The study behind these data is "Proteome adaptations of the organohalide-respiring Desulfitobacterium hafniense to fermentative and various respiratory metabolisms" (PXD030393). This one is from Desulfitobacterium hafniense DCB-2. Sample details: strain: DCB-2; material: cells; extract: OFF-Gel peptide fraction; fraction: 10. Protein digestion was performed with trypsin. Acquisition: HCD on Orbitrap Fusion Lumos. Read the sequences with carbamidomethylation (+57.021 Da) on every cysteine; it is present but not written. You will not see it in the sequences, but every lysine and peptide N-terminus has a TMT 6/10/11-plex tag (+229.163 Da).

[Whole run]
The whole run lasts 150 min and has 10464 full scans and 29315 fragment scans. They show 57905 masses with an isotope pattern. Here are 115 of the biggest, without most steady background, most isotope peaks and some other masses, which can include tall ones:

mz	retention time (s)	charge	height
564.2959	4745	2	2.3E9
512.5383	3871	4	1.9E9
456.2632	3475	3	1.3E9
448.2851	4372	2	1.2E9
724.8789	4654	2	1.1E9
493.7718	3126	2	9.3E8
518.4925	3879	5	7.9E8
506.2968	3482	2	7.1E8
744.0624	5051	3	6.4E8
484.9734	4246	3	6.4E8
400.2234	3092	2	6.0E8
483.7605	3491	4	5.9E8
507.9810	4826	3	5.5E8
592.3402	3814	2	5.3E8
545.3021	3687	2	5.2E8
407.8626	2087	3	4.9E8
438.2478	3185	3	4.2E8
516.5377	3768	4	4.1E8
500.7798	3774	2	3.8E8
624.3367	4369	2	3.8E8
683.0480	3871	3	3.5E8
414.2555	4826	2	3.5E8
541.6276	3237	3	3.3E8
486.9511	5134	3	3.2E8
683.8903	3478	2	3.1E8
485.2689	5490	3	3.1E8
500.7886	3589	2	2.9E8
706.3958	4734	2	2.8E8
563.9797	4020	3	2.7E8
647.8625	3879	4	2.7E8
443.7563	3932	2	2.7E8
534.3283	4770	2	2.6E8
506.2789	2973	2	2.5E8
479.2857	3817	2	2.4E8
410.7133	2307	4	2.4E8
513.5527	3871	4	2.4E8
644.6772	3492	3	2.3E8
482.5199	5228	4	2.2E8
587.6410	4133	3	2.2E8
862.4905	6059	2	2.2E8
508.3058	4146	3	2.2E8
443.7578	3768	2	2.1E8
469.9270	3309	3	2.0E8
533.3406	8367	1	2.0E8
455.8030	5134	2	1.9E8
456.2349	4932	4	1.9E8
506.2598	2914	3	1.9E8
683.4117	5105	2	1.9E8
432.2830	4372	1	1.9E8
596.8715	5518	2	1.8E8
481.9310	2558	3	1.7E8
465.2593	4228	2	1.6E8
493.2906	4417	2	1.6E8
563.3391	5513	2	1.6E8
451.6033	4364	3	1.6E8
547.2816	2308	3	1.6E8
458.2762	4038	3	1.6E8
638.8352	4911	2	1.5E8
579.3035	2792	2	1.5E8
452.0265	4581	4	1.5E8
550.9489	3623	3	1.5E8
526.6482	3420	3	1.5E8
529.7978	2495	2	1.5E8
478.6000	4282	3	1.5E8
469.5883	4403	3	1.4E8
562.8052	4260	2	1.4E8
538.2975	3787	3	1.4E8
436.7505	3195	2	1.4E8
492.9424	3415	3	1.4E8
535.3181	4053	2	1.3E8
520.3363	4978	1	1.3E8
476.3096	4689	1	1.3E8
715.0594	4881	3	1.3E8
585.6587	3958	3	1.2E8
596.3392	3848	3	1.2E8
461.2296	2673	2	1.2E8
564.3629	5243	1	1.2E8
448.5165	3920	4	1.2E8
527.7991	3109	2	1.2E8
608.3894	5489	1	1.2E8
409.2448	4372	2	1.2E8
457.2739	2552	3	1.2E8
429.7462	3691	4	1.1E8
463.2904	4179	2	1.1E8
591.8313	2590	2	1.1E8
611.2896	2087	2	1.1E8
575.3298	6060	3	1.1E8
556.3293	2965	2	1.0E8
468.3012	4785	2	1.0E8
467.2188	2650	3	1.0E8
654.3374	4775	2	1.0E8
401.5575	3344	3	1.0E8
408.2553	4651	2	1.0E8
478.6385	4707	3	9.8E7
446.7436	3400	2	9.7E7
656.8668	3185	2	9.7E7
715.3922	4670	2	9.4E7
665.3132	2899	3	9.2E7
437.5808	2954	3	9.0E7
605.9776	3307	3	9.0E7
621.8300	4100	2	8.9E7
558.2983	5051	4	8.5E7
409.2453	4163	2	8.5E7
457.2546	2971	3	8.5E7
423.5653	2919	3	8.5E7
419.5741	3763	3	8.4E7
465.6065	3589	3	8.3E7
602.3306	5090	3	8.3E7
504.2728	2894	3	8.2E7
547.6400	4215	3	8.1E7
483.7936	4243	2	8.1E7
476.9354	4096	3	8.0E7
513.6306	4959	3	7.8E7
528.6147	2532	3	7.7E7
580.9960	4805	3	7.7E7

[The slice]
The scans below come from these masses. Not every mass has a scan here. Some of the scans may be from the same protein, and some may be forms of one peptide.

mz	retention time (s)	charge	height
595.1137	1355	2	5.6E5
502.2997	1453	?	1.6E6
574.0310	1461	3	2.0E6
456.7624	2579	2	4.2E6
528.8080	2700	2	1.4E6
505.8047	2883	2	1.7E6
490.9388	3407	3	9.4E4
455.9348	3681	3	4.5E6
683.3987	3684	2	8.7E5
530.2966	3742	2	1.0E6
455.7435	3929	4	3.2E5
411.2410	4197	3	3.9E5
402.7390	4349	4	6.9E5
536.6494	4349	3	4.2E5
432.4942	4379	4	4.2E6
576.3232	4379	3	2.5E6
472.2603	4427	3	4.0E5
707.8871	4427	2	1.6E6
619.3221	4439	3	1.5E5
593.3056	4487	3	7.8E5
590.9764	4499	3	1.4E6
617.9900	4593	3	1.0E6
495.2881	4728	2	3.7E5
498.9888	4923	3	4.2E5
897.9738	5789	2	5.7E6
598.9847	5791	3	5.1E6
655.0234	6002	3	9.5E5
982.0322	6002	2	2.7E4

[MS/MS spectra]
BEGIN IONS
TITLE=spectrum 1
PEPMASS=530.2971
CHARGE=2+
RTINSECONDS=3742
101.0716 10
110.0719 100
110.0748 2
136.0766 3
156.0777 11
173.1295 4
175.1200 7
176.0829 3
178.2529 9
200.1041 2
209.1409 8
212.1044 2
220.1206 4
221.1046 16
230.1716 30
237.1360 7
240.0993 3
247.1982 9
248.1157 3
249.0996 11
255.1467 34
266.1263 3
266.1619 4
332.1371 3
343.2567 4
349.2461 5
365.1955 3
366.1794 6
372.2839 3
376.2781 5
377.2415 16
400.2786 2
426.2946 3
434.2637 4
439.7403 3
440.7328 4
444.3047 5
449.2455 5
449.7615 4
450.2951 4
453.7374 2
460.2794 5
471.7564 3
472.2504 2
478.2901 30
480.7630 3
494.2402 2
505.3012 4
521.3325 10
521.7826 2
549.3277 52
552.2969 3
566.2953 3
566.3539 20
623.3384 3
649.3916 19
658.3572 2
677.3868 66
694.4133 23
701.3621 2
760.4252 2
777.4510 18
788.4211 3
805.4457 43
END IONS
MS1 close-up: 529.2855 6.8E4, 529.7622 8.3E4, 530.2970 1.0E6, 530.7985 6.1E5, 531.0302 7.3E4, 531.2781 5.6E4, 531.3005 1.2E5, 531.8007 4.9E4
Identified fragments: y2 255.1467, b1 377.2415, b2 478.2901, b3 549.3277, b4 677.3868, b5 805.4457, b6(2+) 471.7564, y2-H2O 237.1360, y3-H2O 365.1955, y3-NH3 366.1794, y4-NH3 494.2402, b2-H2O 460.2794, b5-NH3 788.4211, a1 349.2461, a2 450.2951, a3 521.3325, a4 649.3916, a5 777.4510, prec-NH3(2+) 521.7826, int. AQ 200.1041, int. QH 266.1263, immonium Q 101.0716, immonium H 110.0719, cleaved tag 230.1716
Peptide matches:
1. FTAQQHV: 0.98

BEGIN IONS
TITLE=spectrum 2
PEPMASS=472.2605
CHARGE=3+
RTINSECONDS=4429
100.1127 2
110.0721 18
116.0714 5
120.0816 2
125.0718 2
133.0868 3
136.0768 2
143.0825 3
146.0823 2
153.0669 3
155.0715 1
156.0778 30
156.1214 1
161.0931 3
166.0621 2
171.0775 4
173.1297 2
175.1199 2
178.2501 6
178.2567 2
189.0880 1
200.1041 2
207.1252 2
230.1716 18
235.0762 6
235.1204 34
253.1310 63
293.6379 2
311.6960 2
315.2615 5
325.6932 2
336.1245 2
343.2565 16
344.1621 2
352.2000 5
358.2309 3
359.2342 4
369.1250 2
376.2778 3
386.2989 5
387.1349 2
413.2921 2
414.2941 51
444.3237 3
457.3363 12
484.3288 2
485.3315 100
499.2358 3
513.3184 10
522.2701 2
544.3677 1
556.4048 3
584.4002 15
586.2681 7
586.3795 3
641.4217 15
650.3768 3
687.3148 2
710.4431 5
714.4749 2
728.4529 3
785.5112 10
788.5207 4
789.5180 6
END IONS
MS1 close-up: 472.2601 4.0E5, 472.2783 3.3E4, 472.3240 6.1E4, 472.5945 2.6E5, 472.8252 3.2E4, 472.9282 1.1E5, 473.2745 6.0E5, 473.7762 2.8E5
Identified fragments: y1 156.0778, y2 253.1310, y3 352.2000, y4 499.2358, y5 586.2681, y5(2+) 293.6379, y6 687.3148, y6(2+) 344.1621, b1 343.2565, b2 414.2941, b3 485.3315, b4 584.4002, b5 641.4217, b6 728.4529, y2-H2O 235.1204, y5-CH4SO 522.2701, b6-H2O 710.4431, a1 315.2615, a2 386.2989, a3 457.3363, a4 556.4048, int. AA 143.0825, int. ST-CO 161.0931, int. ST-H2O 171.0775, int. ST 189.0880, int. SM(ox) 235.0762, int. TSM(ox) 336.1245, immonium H 110.0721, cleaved tag 230.1716
Peptide matches:
1. LAAVGSTSM(ox)VPH: 0.99

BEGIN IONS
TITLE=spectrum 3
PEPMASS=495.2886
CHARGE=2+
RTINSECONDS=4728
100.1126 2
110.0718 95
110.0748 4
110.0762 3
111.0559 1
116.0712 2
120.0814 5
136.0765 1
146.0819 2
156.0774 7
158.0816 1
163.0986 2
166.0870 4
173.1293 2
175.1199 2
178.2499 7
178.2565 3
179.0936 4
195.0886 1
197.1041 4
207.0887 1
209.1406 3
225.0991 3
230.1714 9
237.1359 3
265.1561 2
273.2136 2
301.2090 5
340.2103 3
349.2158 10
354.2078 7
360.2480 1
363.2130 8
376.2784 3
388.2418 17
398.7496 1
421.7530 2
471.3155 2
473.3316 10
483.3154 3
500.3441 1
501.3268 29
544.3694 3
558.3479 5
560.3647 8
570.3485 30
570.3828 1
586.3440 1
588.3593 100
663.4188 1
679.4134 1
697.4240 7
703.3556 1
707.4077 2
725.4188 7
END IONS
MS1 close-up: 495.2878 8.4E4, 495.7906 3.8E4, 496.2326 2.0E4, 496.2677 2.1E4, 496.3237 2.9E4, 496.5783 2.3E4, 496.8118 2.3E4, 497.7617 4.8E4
Identified fragments: y1 166.0870, y2 265.1561, b1 301.2090, b2 388.2418, b3 501.3268, b4 588.3593, b5 725.4188, b5(2+) 363.2130, b3-H2O 483.3154, b4-H2O 570.3485, b5-H2O 707.4077, b5-H2O(2+) 354.2078, a1 273.2136, a2 360.2480, a3 473.3316, a4 560.3647, a5 697.4240, int. SH-CO 197.1041, int. SH-H2O 207.0887, int. HV-CO 209.1406, int. SH 225.0991, int. HV 237.1359, immonium H 110.0718, immonium F 120.0814, cleaved tag 230.1714
Peptide matches:
1. ASISHVF: 0.98

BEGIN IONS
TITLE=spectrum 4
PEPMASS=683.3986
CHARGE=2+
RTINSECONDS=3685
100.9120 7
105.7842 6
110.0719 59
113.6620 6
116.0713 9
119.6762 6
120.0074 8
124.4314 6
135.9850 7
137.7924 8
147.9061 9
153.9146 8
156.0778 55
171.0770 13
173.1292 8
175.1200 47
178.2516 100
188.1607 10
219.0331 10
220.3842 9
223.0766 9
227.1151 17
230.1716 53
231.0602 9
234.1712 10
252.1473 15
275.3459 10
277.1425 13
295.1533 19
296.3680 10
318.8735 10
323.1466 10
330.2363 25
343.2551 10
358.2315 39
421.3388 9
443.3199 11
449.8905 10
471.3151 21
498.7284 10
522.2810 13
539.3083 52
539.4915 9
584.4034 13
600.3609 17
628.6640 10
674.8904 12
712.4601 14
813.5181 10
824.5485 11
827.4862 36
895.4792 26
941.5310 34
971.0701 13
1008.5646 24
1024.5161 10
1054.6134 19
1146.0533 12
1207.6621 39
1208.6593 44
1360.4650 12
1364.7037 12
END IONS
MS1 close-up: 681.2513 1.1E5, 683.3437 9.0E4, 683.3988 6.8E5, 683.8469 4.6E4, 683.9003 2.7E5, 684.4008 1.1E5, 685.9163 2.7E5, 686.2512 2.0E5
Identified fragments: y1 175.1200, y4 539.3083, y7 895.4792, y8 1008.5646, b1 358.2315, b2 471.3151, b3 584.4034, b4 712.4601, b5 827.4862, b6 941.5310, b7 1054.6134, y2-NH3 295.1533, y4-NH3 522.2810, a1 330.2363, a2 443.3199, prec-NH3(2+) 674.8904, immonium H 110.0719, cleaved tag 230.1716
Peptide matches:
1. QIIQDNIHR: 0.99

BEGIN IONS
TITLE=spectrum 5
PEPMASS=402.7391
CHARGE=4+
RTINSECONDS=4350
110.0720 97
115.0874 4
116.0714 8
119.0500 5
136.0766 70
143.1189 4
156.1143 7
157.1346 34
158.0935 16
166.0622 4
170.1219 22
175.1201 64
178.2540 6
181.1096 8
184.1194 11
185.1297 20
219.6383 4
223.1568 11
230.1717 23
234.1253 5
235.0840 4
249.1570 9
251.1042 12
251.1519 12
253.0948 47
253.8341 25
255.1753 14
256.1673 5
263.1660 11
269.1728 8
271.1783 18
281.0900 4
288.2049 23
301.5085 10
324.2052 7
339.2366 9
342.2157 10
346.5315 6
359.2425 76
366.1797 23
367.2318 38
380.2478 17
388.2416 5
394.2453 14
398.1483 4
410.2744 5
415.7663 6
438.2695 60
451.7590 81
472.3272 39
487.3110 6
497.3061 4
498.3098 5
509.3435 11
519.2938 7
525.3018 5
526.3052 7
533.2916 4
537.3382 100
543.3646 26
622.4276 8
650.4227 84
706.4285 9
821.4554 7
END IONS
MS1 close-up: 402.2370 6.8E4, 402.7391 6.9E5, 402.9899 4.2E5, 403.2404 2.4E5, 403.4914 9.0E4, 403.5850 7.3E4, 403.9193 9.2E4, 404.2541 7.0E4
Identified fragments: y1 175.1201, y2 288.2049, y3 359.2425, y4 472.3272, y5 543.3646, y6 706.4285, y7 821.4554, b1 367.2318, b1(2+) 184.1194, b2 438.2695, b2(2+) 219.6383, b3 537.3382, b3(2+) 269.1728, b4 650.4227, b5(2+) 394.2453, b5(3+) 263.1660, b6(2+) 451.7590, b6(3+) 301.5085, b7(2+) 533.2916, y1-NH3 158.0935, y2-NH3 271.1783, y3-NH3 342.2157, a1 339.2366, a2 410.2744, a3 509.3435, a4 622.4276, int. AI-CO 157.1346, int. AI 185.1297, int. LH-CO 223.1568, int. LH 251.1519, int. HD 253.0948, int. AIA 256.1673, int. LHD 366.1797, immonium H 110.0720, immonium Y 136.0766, cleaved tag 230.1717
Peptide matches:
1. HAVLHDYAIALR: 0.99

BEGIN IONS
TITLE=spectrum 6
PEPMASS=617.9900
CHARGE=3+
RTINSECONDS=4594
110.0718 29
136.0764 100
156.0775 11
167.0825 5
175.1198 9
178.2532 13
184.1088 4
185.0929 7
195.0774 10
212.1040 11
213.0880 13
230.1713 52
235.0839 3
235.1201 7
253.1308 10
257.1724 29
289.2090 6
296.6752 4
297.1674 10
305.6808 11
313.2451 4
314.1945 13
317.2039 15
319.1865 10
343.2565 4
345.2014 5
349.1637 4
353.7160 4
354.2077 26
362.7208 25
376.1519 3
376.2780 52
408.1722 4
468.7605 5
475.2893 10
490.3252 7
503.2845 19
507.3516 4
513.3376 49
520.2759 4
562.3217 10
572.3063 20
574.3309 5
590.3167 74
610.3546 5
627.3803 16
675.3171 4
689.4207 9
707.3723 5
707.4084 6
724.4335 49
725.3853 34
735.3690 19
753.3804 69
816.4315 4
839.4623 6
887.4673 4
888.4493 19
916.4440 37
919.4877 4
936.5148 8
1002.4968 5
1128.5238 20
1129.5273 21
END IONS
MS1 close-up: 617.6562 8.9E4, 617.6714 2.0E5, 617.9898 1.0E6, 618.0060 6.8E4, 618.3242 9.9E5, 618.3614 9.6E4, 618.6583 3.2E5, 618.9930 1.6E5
Identified fragments: y1 376.2780, y2 513.3376, y2(2+) 257.1724, y3 627.3803, y3(2+) 314.1945, y4 724.4335, y4(2+) 362.7208, y5 839.4623, y6 936.5148, y6(2+) 468.7605, b1 317.2039, b2 503.2845, b3 590.3167, b4 753.3804, b5 916.4440, b7 1128.5238, y3-NH3 610.3546, y3-NH3(2+) 305.6808, y4-NH3 707.4084, y4-NH3(2+) 354.2077, y6-NH3 919.4877, b3-H2O 572.3063, b4-H2O 735.3690, a1 289.2090, a2 475.2893, a3 562.3217, a4 725.3853, a5 888.4493, int. PN-CO 184.1088, int. PD-CO 185.0929, int. PN 212.1040, int. PD 213.0880, int. PNH 349.1637, int. YPD 376.1519, immonium H 110.0718, immonium Y 136.0764, cleaved tag 230.1713, b7 iso1 1129.5273
Peptide matches:
1. SWSYYPDPNHK: 0.99

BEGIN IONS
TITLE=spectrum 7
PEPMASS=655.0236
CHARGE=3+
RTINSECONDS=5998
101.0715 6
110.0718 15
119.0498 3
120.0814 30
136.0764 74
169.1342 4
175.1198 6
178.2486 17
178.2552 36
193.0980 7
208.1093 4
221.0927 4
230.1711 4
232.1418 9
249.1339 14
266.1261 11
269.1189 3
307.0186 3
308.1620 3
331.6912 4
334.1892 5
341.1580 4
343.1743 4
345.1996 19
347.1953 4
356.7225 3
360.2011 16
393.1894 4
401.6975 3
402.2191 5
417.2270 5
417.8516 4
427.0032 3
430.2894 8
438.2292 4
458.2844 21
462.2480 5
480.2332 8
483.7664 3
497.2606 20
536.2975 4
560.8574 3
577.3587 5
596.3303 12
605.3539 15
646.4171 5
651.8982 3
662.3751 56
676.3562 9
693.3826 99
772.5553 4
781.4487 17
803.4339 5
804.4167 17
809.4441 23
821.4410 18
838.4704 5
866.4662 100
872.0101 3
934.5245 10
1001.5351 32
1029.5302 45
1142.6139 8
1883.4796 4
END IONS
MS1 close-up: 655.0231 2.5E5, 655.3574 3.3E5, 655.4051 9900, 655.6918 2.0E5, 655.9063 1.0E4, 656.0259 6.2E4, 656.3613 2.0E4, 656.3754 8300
Identified fragments: y1 175.1198, y2 232.1418, y3 360.2011, y4 497.2606, y4(2+) 249.1339, y5 596.3303, y6 693.3826, y6(2+) 347.1953, y7 821.4410, y8 934.5245, b1 345.1996, b2 458.2844, b3 605.3539, b4 662.3751, b5 809.4441, b6 866.4662, b7 1029.5302, b8 1142.6139, y3-NH3 343.1743, y4-NH3 480.2332, y6-NH3 676.3562, y7-NH3 804.4167, a2 430.2894, a3 577.3587, a5 781.4487, a6 838.4704, a7 1001.5351, int. GY-CO 193.0980, int. GY 221.0927, int. HQ 266.1261, int. PVH 334.1892, int. QPVH 462.2480, immonium Q 101.0715, immonium H 110.0718, immonium F 120.0814, immonium Y 136.0764, cleaved tag 230.1711
Peptide matches:
1. DIFGFGYIQPVHQGR: 0.99

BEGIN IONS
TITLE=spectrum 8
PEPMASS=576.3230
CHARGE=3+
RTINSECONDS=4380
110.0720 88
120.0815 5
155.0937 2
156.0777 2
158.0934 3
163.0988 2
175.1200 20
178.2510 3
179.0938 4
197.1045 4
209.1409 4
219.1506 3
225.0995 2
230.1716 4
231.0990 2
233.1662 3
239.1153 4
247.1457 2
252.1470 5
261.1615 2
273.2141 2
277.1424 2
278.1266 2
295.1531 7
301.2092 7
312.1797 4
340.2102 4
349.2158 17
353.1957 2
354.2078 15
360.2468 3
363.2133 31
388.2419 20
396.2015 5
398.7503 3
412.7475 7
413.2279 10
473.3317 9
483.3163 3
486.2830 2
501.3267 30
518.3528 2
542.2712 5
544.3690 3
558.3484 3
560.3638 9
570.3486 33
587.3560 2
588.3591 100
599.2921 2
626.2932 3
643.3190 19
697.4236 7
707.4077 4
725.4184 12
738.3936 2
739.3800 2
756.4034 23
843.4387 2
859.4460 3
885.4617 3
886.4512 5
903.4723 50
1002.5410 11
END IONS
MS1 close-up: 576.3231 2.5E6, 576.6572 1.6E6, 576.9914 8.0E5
Compared with scan 3, this peptide measures about 737.38 Da heavier. Recurring here: scan 3's b1, b2, b3, b4, b5 and b5(2+). Moved by the same mass: scan 3's y1 to 903.4723 (y7 here), y2 to 1002.5410 (y8 here).
Identified fragments: y1 175.1200, y2 312.1797, y3 413.2279, y4 542.2712, y5 643.3190, y6 756.4034, y7 903.4723, y8 1002.5410, b1 301.2092, b2 388.2419, b3 501.3267, b4 588.3591, b5 725.4184, b5(2+) 363.2133, b6(2+) 412.7475, b7(2+) 486.2830, y1-NH3 158.0934, y2-NH3 295.1531, y3-NH3 396.2015, y5-NH3 626.2932, y6-H2O 738.3936, y6-NH3 739.3800, y7-H2O 885.4617, y7-NH3 886.4512, b3-H2O 483.3163, b4-H2O 570.3486, b5-H2O 707.4077, b5-H2O(2+) 354.2078, a1 273.2141, a2 360.2468, a3 473.3317, a4 560.3638, a5 697.4236, int. SH-CO 197.1045, int. VF-CO 219.1506, int. SH 225.0995, int. TE 231.0990, int. FL-CO 233.1662, int. TH 239.1153, int. VF 247.1457, int. FL 261.1615, immonium H 110.0720, immonium F 120.0815, cleaved tag 230.1716
Peptide matches:
1. ASISHVFLTETHR: 0.99

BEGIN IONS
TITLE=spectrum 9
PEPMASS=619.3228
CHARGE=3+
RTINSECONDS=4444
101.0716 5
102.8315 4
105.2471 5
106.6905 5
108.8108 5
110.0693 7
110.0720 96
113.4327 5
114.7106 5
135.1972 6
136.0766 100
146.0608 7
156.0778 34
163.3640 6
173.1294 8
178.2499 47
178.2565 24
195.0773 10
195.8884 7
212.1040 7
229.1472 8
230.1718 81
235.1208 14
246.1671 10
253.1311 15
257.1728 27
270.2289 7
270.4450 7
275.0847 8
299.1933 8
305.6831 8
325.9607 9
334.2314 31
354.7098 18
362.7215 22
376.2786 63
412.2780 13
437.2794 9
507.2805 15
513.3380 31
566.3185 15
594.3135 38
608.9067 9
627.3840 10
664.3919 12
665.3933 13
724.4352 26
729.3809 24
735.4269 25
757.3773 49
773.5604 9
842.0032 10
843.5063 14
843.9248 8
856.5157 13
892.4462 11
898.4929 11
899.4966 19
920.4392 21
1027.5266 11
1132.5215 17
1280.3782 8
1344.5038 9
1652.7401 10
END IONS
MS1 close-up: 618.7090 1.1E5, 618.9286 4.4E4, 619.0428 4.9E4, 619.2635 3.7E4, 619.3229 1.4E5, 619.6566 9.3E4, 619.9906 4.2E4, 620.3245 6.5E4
Relative to scan 6, this peptide measures about 4.00 Da heavier. Recurring here: scan 6's y1, y2, y2(2+), y3, y4 and y4(2+). Moved by the same mass: that scan's b2 to 507.2805, b3 to 594.3135, b4 to 757.3773, b5 to 920.4392, b7 to 1132.5215.
Identified fragments: y1 376.2786, y2 513.3380, y2(2+) 257.1728, y3 627.3840, y4 724.4352, y4(2+) 362.7215, b2 507.2805, b3 594.3135, b4 757.3773, b5 920.4392, b7 1132.5215, y3-NH3(2+) 305.6831, a3 566.3185, a4 729.3809, a5 892.4462, int. PN 212.1040, immonium H 110.0720, immonium Y 136.0766, cleaved tag 230.1718
Peptide matches:
1. SW(kyn)SYYPDPNHK: 0.90

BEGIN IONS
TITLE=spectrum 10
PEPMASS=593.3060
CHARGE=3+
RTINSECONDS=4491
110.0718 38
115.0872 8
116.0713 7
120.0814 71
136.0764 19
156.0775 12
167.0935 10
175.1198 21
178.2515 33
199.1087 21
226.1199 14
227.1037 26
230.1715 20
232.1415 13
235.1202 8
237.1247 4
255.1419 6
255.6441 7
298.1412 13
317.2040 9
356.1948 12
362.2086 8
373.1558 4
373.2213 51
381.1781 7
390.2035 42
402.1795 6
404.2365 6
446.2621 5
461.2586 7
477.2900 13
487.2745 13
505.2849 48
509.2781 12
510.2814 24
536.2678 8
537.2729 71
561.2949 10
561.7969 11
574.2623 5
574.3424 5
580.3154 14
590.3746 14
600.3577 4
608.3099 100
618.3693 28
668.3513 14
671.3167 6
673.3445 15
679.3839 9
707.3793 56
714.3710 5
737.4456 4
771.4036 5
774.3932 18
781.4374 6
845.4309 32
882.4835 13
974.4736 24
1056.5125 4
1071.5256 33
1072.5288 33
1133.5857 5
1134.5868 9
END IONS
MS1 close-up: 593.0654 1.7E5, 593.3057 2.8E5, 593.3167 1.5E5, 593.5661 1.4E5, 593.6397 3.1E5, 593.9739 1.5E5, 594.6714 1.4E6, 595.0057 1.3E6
Identified fragments: y1 175.1198, y3 373.2213, y4 510.2814, y4(2+) 255.6441, y5 673.3445, y6 774.3932, y7 845.4309, y8 974.4736, y9 1071.5256, y9(2+) 536.2678, b1 390.2035, b2 537.2729, b3 608.3099, b4 707.3793, y3-NH3 356.1948, a1 362.2086, a2 509.2781, a3 580.3154, a4 679.3839, int. PT 199.1087, int. PE 227.1037, int. HP 235.1202, int. PEA 298.1412, int. TYH 402.1795, immonium H 110.0718, immonium F 120.0814, immonium Y 136.0764, cleaved tag 230.1715, y9 iso1 1072.5288
Peptide matches:
1. CFAVPEATYHPTR: 0.99

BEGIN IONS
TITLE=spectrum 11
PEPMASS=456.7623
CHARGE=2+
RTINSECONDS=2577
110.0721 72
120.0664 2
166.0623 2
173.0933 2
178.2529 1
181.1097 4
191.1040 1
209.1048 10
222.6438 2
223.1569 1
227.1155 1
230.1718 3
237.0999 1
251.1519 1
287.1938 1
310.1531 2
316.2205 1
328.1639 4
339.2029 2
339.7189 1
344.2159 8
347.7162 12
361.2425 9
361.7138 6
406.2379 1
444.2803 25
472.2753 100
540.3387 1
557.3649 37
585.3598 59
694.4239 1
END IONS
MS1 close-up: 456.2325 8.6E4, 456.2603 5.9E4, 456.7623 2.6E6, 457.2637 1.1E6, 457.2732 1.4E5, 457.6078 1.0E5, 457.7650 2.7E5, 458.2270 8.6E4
Identified fragments: y1 120.0664, y2 191.1040, y3 328.1639, b1 287.1938, b2 344.2159, b3 472.2753, b4 585.3598, b5(2+) 361.7138, y2-H2O 173.0933, y3-H2O 310.1531, a2 316.2205, a3 444.2803, a4 557.3649, int. HA-CO 181.1097, int. HA 209.1048, int. IH-CO 223.1569, int. IH 251.1519, immonium H 110.0721, cleaved tag 230.1718
Peptide matches:
1. GGQIHAT: 0.99

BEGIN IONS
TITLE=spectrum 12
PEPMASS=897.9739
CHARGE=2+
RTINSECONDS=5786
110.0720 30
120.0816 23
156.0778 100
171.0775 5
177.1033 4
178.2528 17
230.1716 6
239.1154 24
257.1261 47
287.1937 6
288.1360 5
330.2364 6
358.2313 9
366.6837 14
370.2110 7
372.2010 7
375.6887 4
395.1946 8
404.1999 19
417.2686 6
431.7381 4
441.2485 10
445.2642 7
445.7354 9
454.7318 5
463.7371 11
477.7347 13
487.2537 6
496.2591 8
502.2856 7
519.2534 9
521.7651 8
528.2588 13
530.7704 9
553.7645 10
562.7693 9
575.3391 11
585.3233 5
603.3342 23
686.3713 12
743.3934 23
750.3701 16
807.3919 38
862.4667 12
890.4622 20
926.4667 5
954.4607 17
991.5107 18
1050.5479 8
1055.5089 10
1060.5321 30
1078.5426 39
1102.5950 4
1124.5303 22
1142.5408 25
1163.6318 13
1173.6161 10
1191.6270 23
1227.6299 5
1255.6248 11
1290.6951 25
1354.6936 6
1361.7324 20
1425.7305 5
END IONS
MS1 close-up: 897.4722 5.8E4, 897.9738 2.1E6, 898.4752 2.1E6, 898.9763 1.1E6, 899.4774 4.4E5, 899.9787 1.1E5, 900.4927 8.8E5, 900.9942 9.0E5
Identified fragments: y1 156.0778, y2 257.1261, y3 370.2110, y4 441.2485, b1 287.1937, b2 358.2313, b3 445.2642, b4 502.2856, b5 603.3342, b6 750.3701, b7 807.3919, b8 954.4607, b9 1055.5089, b10 1142.5408, b11 1255.6248, b12 1354.6936, b13 1425.7305, y2-H2O 239.1154, b5-H2O 585.3233, b6-CH4SO 686.3713, b7-CH4SO 743.3934, b8-CH4SO 890.4622, b9-CH4SO 991.5107, b10-CH4SO 1078.5426, b10-H2O 1124.5303, b11-CH4SO 1191.6270, b12-CH4SO 1290.6951, b13-CH4SO 1361.7324, a2 330.2364, a3 417.2686, a5 575.3391, a8 926.4667, a11 1227.6299, immonium H 110.0720, immonium F 120.0816, cleaved tag 230.1716
Peptide matches:
1. GASGTM(ox)GFTSIVALTH: 0.99

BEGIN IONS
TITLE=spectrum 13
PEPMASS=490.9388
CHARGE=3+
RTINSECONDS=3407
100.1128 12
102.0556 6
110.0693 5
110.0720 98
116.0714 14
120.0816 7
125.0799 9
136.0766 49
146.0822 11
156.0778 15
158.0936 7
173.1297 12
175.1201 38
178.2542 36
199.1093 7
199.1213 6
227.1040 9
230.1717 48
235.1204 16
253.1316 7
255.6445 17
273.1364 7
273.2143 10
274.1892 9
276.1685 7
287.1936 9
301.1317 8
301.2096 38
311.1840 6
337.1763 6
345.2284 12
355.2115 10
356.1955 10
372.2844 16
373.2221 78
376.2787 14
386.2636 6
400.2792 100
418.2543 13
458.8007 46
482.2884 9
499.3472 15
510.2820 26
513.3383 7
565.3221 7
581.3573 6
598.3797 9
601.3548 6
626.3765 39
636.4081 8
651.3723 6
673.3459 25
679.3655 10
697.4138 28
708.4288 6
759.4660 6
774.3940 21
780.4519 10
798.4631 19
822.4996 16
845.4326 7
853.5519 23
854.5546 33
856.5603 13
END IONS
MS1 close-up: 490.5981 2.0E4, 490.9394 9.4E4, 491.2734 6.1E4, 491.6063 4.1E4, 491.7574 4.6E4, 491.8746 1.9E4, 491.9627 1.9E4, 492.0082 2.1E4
Against scan 10, this peptide measures about 307.10 Da lighter. The peaks in common include that scan's y1, y3, y4, y4(2+), y5, y6 and y7. Moved by the same mass: scan 10's b3 to 301.2096 (b1 here), b4 to 400.2792 (b2 here).
Identified fragments: y1 175.1201, y2 276.1685, y3 373.2221, y4 510.2820, y4(2+) 255.6445, y5 673.3459, y5(2+) 337.1763, y6 774.3940, y7 845.4326, b1 301.2096, b2 400.2792, b4 626.3765, b5 697.4138, b6 798.4631, y1-NH3 158.0936, y3-H2O 355.2115, y3-NH3 356.1955, b6-H2O 780.4519, a1 273.2143, a2 372.2844, a4 598.3797, int. PT 199.1093, int. PE 227.1040, int. HP 235.1204, int. YH-CO 273.1364, int. YH 301.1317, immonium E 102.0556, immonium H 110.0720, immonium Y 136.0766, cleaved tag 230.1717
Peptide matches:
1. AVPEATYHPTR: 0.99

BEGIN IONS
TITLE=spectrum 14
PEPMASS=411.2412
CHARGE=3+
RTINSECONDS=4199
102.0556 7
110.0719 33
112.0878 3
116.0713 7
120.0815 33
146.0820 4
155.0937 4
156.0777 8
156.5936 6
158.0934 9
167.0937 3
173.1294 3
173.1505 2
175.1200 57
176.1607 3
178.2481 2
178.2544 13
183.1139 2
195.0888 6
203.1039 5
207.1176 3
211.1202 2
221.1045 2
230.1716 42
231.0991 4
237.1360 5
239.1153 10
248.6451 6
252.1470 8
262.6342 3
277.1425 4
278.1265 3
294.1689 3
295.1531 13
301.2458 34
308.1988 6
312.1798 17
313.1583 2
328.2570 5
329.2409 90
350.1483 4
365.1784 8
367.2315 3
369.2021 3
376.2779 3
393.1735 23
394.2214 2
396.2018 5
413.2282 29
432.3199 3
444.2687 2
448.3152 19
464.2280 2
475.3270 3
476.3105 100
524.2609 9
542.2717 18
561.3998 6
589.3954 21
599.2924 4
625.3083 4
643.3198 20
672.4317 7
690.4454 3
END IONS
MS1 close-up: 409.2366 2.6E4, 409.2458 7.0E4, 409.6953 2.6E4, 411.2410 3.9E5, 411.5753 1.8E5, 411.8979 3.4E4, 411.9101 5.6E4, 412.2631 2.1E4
Compared with scan 8, this peptide measures about 495.25 Da lighter. Shared peaks include scan 8's y1, y2, y3, y4 and y5.
Identified fragments: y1 175.1200, y2 312.1798, y2(2+) 156.5936, y3 413.2282, y3(2+) 207.1176, y4 542.2717, y5 643.3198, b1 329.2409, b2 476.3105, b3 589.3954, b4 690.4454, y1-NH3 158.0934, y2-H2O 294.1689, y2-NH3 295.1531, y3-NH3 396.2018, y4-H2O 524.2609, y4-H2O(2+) 262.6342, y5-H2O 625.3083, y5-H2O(2+) 313.1583, b4-H2O 672.4317, a1 301.2458, a2 448.3152, a3 561.3998, int. TE-CO 203.1039, int. TH-CO 211.1202, int. TH-H2O 221.1045, int. TE 231.0991, int. TH 239.1153, immonium E 102.0556, immonium H 110.0719, immonium R-NH3 112.0878, immonium F 120.0815, cleaved tag 230.1716
Peptide matches:
1. VFLTETHR: 0.99

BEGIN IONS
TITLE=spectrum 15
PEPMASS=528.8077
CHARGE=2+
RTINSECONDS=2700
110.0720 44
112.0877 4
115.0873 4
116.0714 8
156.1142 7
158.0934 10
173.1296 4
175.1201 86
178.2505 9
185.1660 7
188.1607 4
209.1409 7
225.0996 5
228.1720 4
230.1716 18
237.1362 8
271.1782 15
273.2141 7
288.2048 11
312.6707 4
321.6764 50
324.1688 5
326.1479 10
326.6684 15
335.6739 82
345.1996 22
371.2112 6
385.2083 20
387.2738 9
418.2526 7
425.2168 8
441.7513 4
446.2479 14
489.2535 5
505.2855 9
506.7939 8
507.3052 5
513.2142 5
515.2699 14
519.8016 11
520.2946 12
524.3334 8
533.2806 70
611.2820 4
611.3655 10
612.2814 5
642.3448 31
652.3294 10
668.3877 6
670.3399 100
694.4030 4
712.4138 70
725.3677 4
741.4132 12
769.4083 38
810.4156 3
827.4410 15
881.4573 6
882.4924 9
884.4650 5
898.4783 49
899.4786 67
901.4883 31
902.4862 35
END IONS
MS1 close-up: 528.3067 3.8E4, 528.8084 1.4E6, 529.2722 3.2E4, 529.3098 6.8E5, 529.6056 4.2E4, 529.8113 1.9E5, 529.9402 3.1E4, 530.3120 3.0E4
Identified fragments: y1 175.1201, y2 288.2048, y3 387.2738, y4 524.3334, y5 611.3655, y6 712.4138, b1 345.1996, b2 446.2479, b3 533.2806, b4 670.3399, b4(2+) 335.6739, b5 769.4083, b5(2+) 385.2083, b6 882.4924, b6(2+) 441.7513, y1-NH3 158.0934, y2-NH3 271.1782, y4-NH3 507.3052, y6-H2O 694.4030, b3-H2O 515.2699, b4-H2O 652.3294, b4-H2O(2+) 326.6684, a2 418.2526, a3 505.2855, a4 642.3448, a5 741.4132, prec-H2O(2+) 519.8016, prec-NH3(2+) 520.2946, int. HV-CO 209.1409, int. SH 225.0996, int. HV 237.1362, int. SHV 324.1688, int. TSH 326.1479, int. TSHV 425.2168, immonium H 110.0720, immonium R-NH3 112.0877, cleaved tag 230.1716
Peptide matches:
1. DTSHVIR: 0.50
2. DTSHVLR: 0.50
Leucine and isoleucine cannot be told apart here.

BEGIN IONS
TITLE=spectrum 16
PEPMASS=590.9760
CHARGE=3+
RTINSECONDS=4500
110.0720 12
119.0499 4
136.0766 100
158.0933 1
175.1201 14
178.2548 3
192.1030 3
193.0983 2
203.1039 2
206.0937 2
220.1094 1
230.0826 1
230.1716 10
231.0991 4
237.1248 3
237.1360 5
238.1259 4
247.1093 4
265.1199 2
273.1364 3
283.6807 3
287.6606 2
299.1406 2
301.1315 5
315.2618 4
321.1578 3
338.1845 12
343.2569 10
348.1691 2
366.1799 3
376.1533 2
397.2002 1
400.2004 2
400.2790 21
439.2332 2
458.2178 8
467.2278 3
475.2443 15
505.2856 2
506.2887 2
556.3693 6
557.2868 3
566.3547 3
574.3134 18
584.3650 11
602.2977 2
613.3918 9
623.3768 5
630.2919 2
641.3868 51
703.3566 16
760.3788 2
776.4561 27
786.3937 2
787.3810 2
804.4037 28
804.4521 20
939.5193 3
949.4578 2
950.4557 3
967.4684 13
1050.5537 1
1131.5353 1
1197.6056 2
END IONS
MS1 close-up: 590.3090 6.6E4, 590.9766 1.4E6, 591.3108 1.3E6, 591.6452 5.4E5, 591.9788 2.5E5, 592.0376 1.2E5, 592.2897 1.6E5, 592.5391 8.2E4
Identified fragments: y1 175.1201, y2 338.1845, y3 475.2443, y3(2+) 238.1259, y4 574.3134, y4(2+) 287.6606, y5 703.3566, y6 804.4037, y7 967.4684, b1 343.2569, b2 400.2790, b4 584.3650, b5 641.3868, b6 804.4521, b9 1197.6056, y1-NH3 158.0933, y2-NH3 321.1578, y3-NH3 458.2178, y4-NH3 557.2868, y6-H2O 786.3937, y6-NH3 787.3810, y7-H2O 949.4578, b4-H2O 566.3547, b5-H2O 623.3768, b8-H2O 1050.5537, a1 315.2618, a4 556.3693, a5 613.3918, a6 776.4561, int. TE-CO 203.1039, int. TE 231.0991, int. YT-CO 237.1248, int. VH 237.1360, int. YT-H2O 247.1093, int. YT 265.1199, int. HY-CO 273.1364, int. HY 301.1315, int. EVH-H2O 348.1691, int. EVH 366.1799, int. VHY 400.2004, int. TEVH 467.2278, immonium H 110.0720, immonium Y 136.0766, cleaved tag 230.1716, y7-H2O iso1 950.4557
Peptide matches:
1. LGPSGYYTEVHYR: 0.99

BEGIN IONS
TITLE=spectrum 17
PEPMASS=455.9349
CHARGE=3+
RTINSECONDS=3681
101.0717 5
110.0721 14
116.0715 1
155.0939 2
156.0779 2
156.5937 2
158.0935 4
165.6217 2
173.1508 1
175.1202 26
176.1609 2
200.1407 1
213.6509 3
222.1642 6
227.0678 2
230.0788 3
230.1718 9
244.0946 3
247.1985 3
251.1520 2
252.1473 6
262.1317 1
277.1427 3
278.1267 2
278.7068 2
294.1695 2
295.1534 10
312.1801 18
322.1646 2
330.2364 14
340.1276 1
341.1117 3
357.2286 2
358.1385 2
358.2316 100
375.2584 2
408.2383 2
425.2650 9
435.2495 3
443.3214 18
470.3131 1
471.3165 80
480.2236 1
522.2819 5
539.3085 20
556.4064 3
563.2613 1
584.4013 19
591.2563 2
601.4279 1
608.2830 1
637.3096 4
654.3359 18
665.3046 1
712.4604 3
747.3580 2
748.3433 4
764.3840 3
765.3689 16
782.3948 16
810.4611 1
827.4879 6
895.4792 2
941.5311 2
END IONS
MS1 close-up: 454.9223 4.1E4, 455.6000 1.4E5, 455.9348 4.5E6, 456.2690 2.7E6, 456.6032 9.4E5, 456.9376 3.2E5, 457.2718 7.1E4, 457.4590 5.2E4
The same neutral mass as scan 4, at another charge and at about the same time. Recurring here: that scan's b2, b3, b4, b5, b6, y1, y4 and y7.
Identified fragments: y1 175.1202, y2 312.1801, y2(2+) 156.5937, y3 425.2650, y4 539.3085, y5 654.3359, y6 782.3948, y7 895.4792, b1 358.2316, b2 471.3165, b3 584.4013, b4 712.4604, b5 827.4879, b6 941.5311, y1-NH3 158.0935, y2-H2O 294.1695, y2-NH3 295.1534, y3-NH3 408.2383, y4-NH3 522.2819, y5-NH3 637.3096, y6-H2O 764.3840, y6-NH3 765.3689, b5-NH3 810.4611, a1 330.2364, a2 443.3214, a3 556.4064, int. DN 230.0788, int. QD 244.0946, int. IH 251.1520, int. QDN 358.1385, int. DNIH 480.2236, immonium Q 101.0717, immonium H 110.0721, cleaved tag 230.1718
Peptide matches:
1. QIIQDNIHR: 0.99

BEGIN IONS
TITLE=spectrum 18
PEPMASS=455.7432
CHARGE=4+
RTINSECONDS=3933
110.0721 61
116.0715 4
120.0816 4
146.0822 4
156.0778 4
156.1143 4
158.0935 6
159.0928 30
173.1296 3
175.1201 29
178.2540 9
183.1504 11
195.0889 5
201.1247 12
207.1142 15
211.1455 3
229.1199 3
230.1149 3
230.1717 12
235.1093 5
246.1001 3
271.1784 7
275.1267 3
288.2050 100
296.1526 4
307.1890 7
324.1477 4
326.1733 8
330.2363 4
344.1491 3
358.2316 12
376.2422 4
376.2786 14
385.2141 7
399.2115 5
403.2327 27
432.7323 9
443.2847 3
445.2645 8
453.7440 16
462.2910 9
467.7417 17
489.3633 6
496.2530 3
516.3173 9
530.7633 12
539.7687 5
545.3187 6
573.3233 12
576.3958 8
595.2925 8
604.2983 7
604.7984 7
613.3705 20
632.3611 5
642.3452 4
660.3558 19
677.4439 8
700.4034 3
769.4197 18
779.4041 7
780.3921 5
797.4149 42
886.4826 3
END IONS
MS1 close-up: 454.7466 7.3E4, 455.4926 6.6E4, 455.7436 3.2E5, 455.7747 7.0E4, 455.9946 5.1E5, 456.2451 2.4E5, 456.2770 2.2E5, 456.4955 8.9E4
Identified fragments: y1 175.1201, y2 288.2050, y3 403.2327, y4 516.3173, y5 613.3705, y5(2+) 307.1890, y6 700.4034, y7 886.4826, b1 358.2316, b2 445.2645, b3 573.3233, b4 660.3558, b5 797.4149, b5(2+) 399.2115, b6(2+) 467.7417, b8(2+) 604.2983, y1-NH3 158.0935, y2-NH3 271.1784, b4-H2O 642.3452, b5-H2O 779.4041, b5-NH3 780.3921, b8-H2O(2+) 595.2925, a1 330.2363, a4 632.3611, a5 769.4197, int. PI-CO 183.1504, int. ID-CO 201.1247, int. PI 211.1455, int. ID 229.1199, int. HH 275.1267, int. HW-CO 296.1526, int. HW 324.1477, int. PID 326.1733, immonium H 110.0721, immonium W 159.0928, cleaved tag 230.1717, b8(2+) iso1 604.7984
Peptide matches:
1. QSQSHHWSPIDIR: 0.99

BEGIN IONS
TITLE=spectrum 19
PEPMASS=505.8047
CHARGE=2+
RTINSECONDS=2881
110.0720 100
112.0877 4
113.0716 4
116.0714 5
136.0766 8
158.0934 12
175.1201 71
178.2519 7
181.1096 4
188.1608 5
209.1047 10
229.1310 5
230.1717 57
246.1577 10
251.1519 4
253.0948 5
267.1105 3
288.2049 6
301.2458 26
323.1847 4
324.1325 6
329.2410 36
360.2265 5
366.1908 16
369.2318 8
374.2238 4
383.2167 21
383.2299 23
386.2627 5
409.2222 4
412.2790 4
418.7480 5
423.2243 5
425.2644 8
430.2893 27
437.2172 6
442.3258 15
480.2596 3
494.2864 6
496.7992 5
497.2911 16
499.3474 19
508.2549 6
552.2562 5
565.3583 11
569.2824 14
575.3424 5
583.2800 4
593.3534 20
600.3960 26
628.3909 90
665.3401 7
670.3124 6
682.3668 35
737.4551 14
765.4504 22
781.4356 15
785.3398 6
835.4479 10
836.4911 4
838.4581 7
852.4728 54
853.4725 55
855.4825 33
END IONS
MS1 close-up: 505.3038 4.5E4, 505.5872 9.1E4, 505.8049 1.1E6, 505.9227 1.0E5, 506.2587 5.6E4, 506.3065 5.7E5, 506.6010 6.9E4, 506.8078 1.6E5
Identified fragments: y1 175.1201, y2 246.1577, y3 383.2167, y5 569.2824, y6 682.3668, b1 329.2410, b2 442.3258, b3 499.3474, b4 628.3909, b5 765.4504, b5(2+) 383.2299, b6 836.4911, b6(2+) 418.7480, y1-NH3 158.0934, y2-NH3 229.1310, y3-NH3 366.1908, y5-NH3 552.2562, y6-NH3 665.3401, b5-H2O(2+) 374.2238, a1 301.2458, a4 600.3960, a5 737.4551, prec-H2O(2+) 496.7992, prec-NH3(2+) 497.2911, int. HA-CO 181.1096, int. HA 209.1047, int. EH 267.1105, int. GEH 324.1325, int. LGEH 437.2172, immonium H 110.0720, immonium R-NH3 112.0877, cleaved tag 230.1717
Peptide matches:
1. VLGEHAR: 0.99

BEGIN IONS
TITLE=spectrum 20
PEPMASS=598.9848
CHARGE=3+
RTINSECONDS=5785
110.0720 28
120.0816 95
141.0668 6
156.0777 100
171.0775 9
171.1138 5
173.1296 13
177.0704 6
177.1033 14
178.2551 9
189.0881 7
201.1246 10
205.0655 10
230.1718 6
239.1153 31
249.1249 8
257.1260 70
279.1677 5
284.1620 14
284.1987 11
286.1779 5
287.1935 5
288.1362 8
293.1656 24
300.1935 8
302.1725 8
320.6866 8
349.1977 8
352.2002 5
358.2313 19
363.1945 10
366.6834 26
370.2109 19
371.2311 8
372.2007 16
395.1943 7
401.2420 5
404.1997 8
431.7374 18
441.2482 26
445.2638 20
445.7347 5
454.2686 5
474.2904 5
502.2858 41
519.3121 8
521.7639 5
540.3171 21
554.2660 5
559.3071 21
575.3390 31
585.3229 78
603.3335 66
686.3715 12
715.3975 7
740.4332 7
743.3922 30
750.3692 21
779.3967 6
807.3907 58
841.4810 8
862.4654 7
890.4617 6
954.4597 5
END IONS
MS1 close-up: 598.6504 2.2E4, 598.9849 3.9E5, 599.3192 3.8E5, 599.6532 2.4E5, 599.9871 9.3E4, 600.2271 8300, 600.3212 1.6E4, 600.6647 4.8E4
Same neutral mass as scan 12, in a different charge state and at about the same time. Recurring here: that scan's b5, b6, b7, b8, y1, y2, y3 and y4.
Identified fragments: y1 156.0777, y2 257.1260, y3 370.2109, y4 441.2482, y5 540.3171, y7 740.4332, y8 841.4810, b1 287.1935, b2 358.2313, b3 445.2638, b4 502.2858, b5 603.3335, b6 750.3692, b7 807.3907, b8 954.4597, y2-H2O 239.1153, y3-H2O 352.2002, b5-H2O 585.3229, b6-CH4SO 686.3715, b7-CH4SO 743.3922, b8-CH4SO 890.4617, a4 474.2904, a5 575.3390, a7 779.3967, int. TS-H2O 171.0775, int. VA 171.1138, int. SI-CO 173.1296, int. M(ox)G-CO 177.0704, int. TS 189.0881, int. SI 201.1246, int. M(ox)G 205.0655, int. FT 249.1249, int. TSI-H2O 284.1620, int. IVA 284.1987, int. ALT 286.1779, int. SIV 300.1935, int. TSI 302.1725, int. SIVA 371.2311, int. TSIV 401.2420, immonium H 110.0720, immonium F 120.0816, cleaved tag 230.1718
Peptide matches:
1. GASGTM(ox)GFTSIVALTH: 0.99

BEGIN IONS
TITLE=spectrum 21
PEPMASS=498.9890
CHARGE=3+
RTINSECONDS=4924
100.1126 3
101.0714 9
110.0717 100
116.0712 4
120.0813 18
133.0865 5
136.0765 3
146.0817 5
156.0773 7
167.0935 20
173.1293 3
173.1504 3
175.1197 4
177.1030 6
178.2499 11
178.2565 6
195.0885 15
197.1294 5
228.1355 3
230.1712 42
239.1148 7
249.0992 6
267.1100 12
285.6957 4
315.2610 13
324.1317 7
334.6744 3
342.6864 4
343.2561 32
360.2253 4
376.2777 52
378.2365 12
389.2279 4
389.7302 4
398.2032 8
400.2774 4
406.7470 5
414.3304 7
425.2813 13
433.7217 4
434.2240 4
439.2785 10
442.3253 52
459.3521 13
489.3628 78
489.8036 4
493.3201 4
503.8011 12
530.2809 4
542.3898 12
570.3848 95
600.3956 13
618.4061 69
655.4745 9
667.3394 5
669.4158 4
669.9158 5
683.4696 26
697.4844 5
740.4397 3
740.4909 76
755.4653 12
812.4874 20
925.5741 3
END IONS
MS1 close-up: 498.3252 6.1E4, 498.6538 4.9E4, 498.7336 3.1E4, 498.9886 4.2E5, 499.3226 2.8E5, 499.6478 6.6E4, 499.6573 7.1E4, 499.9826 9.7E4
Identified fragments: y1 376.2777, y2 489.3628, y3 618.4061, y4 755.4653, y4(2+) 378.2365, y5 812.4874, y5(2+) 406.7470, y6 925.5741, b1 343.2561, b2 442.3253, b3 570.3848, b4 683.4696, b5 740.4909, b6(2+) 439.2785, b7(2+) 503.8011, y3-H2O 600.3956, a1 315.2610, a2 414.3304, a3 542.3898, a4 655.4745, int. GH-CO 167.0935, int. GH 195.0885, int. VQ 228.1355, int. HE-CO 239.1148, int. HE-H2O 249.0992, int. HE 267.1100, int. GHE 324.1317, immonium Q 101.0714, immonium H 110.0717, cleaved tag 230.1712
Peptide matches:
1. LVQIGHELK: 0.99

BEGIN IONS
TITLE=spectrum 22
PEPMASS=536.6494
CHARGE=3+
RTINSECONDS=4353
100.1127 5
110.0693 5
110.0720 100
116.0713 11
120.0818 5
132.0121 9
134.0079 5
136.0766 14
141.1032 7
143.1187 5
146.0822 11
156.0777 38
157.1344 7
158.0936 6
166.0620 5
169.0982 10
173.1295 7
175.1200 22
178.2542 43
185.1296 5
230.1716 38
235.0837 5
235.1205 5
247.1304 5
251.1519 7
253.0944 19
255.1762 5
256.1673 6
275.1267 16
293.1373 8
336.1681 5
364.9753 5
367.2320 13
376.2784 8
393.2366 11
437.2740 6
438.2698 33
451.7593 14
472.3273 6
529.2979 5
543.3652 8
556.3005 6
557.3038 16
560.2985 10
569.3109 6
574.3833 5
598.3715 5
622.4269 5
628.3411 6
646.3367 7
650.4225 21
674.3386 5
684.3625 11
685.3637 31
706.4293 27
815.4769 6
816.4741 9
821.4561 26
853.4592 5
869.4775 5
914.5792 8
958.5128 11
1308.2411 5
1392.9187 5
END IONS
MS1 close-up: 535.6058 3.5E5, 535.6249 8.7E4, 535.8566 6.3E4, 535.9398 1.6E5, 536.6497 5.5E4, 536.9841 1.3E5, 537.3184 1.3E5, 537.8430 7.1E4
The same neutral mass as scan 5, at another charge and at about the same time. Recurring here: scan 5's b2, b4, b6(2+), y1, y4, y5, y6 and y7.
Identified fragments: y1 175.1200, y4 472.3273, y5 543.3652, y6 706.4293, y7 821.4561, y8 958.5128, b1 367.2320, b2 438.2698, b4 650.4225, b6(2+) 451.7593, y1-NH3 158.0936, a4 622.4269, int. AIA 256.1673, immonium H 110.0720, immonium Y 136.0766, cleaved tag 230.1716
Peptide matches:
1. HAVLHDYAIALR: 0.99

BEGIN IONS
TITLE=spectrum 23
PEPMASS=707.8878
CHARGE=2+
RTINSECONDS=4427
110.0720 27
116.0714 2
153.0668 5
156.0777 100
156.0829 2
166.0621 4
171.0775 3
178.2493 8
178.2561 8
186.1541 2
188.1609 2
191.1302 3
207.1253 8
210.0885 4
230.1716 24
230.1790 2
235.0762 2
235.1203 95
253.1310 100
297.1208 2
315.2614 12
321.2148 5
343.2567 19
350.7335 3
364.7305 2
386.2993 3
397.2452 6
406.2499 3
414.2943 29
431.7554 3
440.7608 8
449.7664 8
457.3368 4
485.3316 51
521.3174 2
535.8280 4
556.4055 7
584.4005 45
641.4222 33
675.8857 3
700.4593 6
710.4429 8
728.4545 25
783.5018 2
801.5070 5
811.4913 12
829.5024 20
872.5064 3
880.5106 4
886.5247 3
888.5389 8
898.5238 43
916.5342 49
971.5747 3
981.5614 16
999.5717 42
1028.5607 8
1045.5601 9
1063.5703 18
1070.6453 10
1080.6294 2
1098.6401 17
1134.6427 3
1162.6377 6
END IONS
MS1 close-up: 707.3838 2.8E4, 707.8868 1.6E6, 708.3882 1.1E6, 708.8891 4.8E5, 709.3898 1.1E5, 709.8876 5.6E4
Same neutral mass as scan 2, in a different charge state and at about the same time. The peaks in common include that scan's b1, b2, b3, b4, b5, b6, y1 and y2.
Identified fragments: y1 156.0777, y2 253.1310, b1 343.2567, b2 414.2943, b3 485.3316, b4 584.4005, b5 641.4222, b6 728.4545, b7 829.5024, b8 916.5342, b9 1063.5703, b10 1162.6377, y2-H2O 235.1203, b6-H2O 710.4429, b7-H2O 811.4913, b8-H2O 898.5238, b9-CH4SO 999.5717, b9-H2O 1045.5601, b10-CH4SO 1098.6401, a1 315.2614, a2 386.2993, a3 457.3368, a4 556.4055, a6 700.4593, a7 801.5070, a8 888.5389, a10 1134.6427, prec-CH4SO(2+) 675.8857, int. SM(ox) 235.0762, immonium H 110.0720, cleaved tag 230.1716
Peptide matches:
1. LAAVGSTSM(ox)VPH: 0.99

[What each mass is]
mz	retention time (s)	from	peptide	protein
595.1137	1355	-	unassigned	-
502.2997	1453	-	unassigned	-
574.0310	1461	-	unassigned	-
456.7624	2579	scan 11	GGQIHAT	mnmG
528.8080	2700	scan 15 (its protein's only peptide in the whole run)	DTSHVIR (I or L uncertain)	Sodium/proline symporter (B8G100) (rests on one peptide)
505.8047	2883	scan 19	VLGEHAR	addB
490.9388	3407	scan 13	AVPEATYHPTR	Molydopterin dinucleotide-binding region (B8FQQ5)
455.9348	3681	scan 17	QIIQDNIHR	mnmG
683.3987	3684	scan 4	QIIQDNIHR	mnmG
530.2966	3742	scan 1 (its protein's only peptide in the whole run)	FTAQQHV	mtgA (rests on one peptide)
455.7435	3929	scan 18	QSQSHHWSPIDIR	Uncharacterized protein (B8FV48)
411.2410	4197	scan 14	VFLTETHR	addB
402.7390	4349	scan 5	HAVLHDYAIALR	addB
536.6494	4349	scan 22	HAVLHDYAIALR	addB
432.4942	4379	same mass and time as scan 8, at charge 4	ASISHVFLTETHR	addB
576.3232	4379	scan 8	ASISHVFLTETHR	addB
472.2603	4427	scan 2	LAAVGSTSM(ox)VPH	Uncharacterized protein (B8FV48)
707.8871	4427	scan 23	LAAVGSTSM(ox)VPH	Uncharacterized protein (B8FV48)
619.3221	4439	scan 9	SW(kyn)SYYPDPNHK	addB
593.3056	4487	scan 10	CFAVPEATYHPTR	Molydopterin dinucleotide-binding region (B8FQQ5)
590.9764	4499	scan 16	LGPSGYYTEVHYR	Molydopterin dinucleotide-binding region (B8FQQ5)
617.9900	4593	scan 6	SWSYYPDPNHK	addB
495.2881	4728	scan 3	ASISHVF	addB
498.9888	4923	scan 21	LVQIGHELK	Chemotaxis protein CheA (B8FTS1)
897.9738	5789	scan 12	GASGTM(ox)GFTSIVALTH	Chemotaxis protein CheA (B8FTS1)
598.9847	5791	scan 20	GASGTM(ox)GFTSIVALTH	Chemotaxis protein CheA (B8FTS1)
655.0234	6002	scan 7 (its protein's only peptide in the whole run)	DIFGFGYIQPVHQGR	tnaA (rests on one peptide)
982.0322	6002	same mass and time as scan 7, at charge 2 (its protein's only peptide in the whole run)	DIFGFGYIQPVHQGR	tnaA (rests on one peptide)

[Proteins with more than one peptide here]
- Scans 2, 18 and 23: 2 peptides of Uncharacterized protein (Dhaf_0628, B8FV48). These scans cover residues 40-51 and 213-225 of its 479 residues.
- Scans 3, 5, 6, 8, 9, 14, 19 and 22: 6 peptides of ATP-dependent helicase/deoxyribonuclease subunit B (addB, B8FXD8). These scans cover residues 265-277, 441-451, 816-827 and 884-890 of its 1218 residues.
- Scans 4, 11 and 17: 2 peptides of tRNA uridine 5-carboxymethylaminomethyl modification enzyme MnmG (mnmG, B8G0L2). These scans cover residues 259-267 and 631-637 of its 637 residues.
- Scans 10, 13 and 16: 3 peptides of Molydopterin dinucleotide-binding region (Dhaf_1904, B8FQQ5). These scans cover residues 72-84 and 555-567 of its 753 residues.
- Scans 12, 20 and 21: 2 peptides of Chemotaxis protein CheA (Dhaf_4155, B8FTS1). These scans cover residues 60-75 and 362-370 of its 729 residues.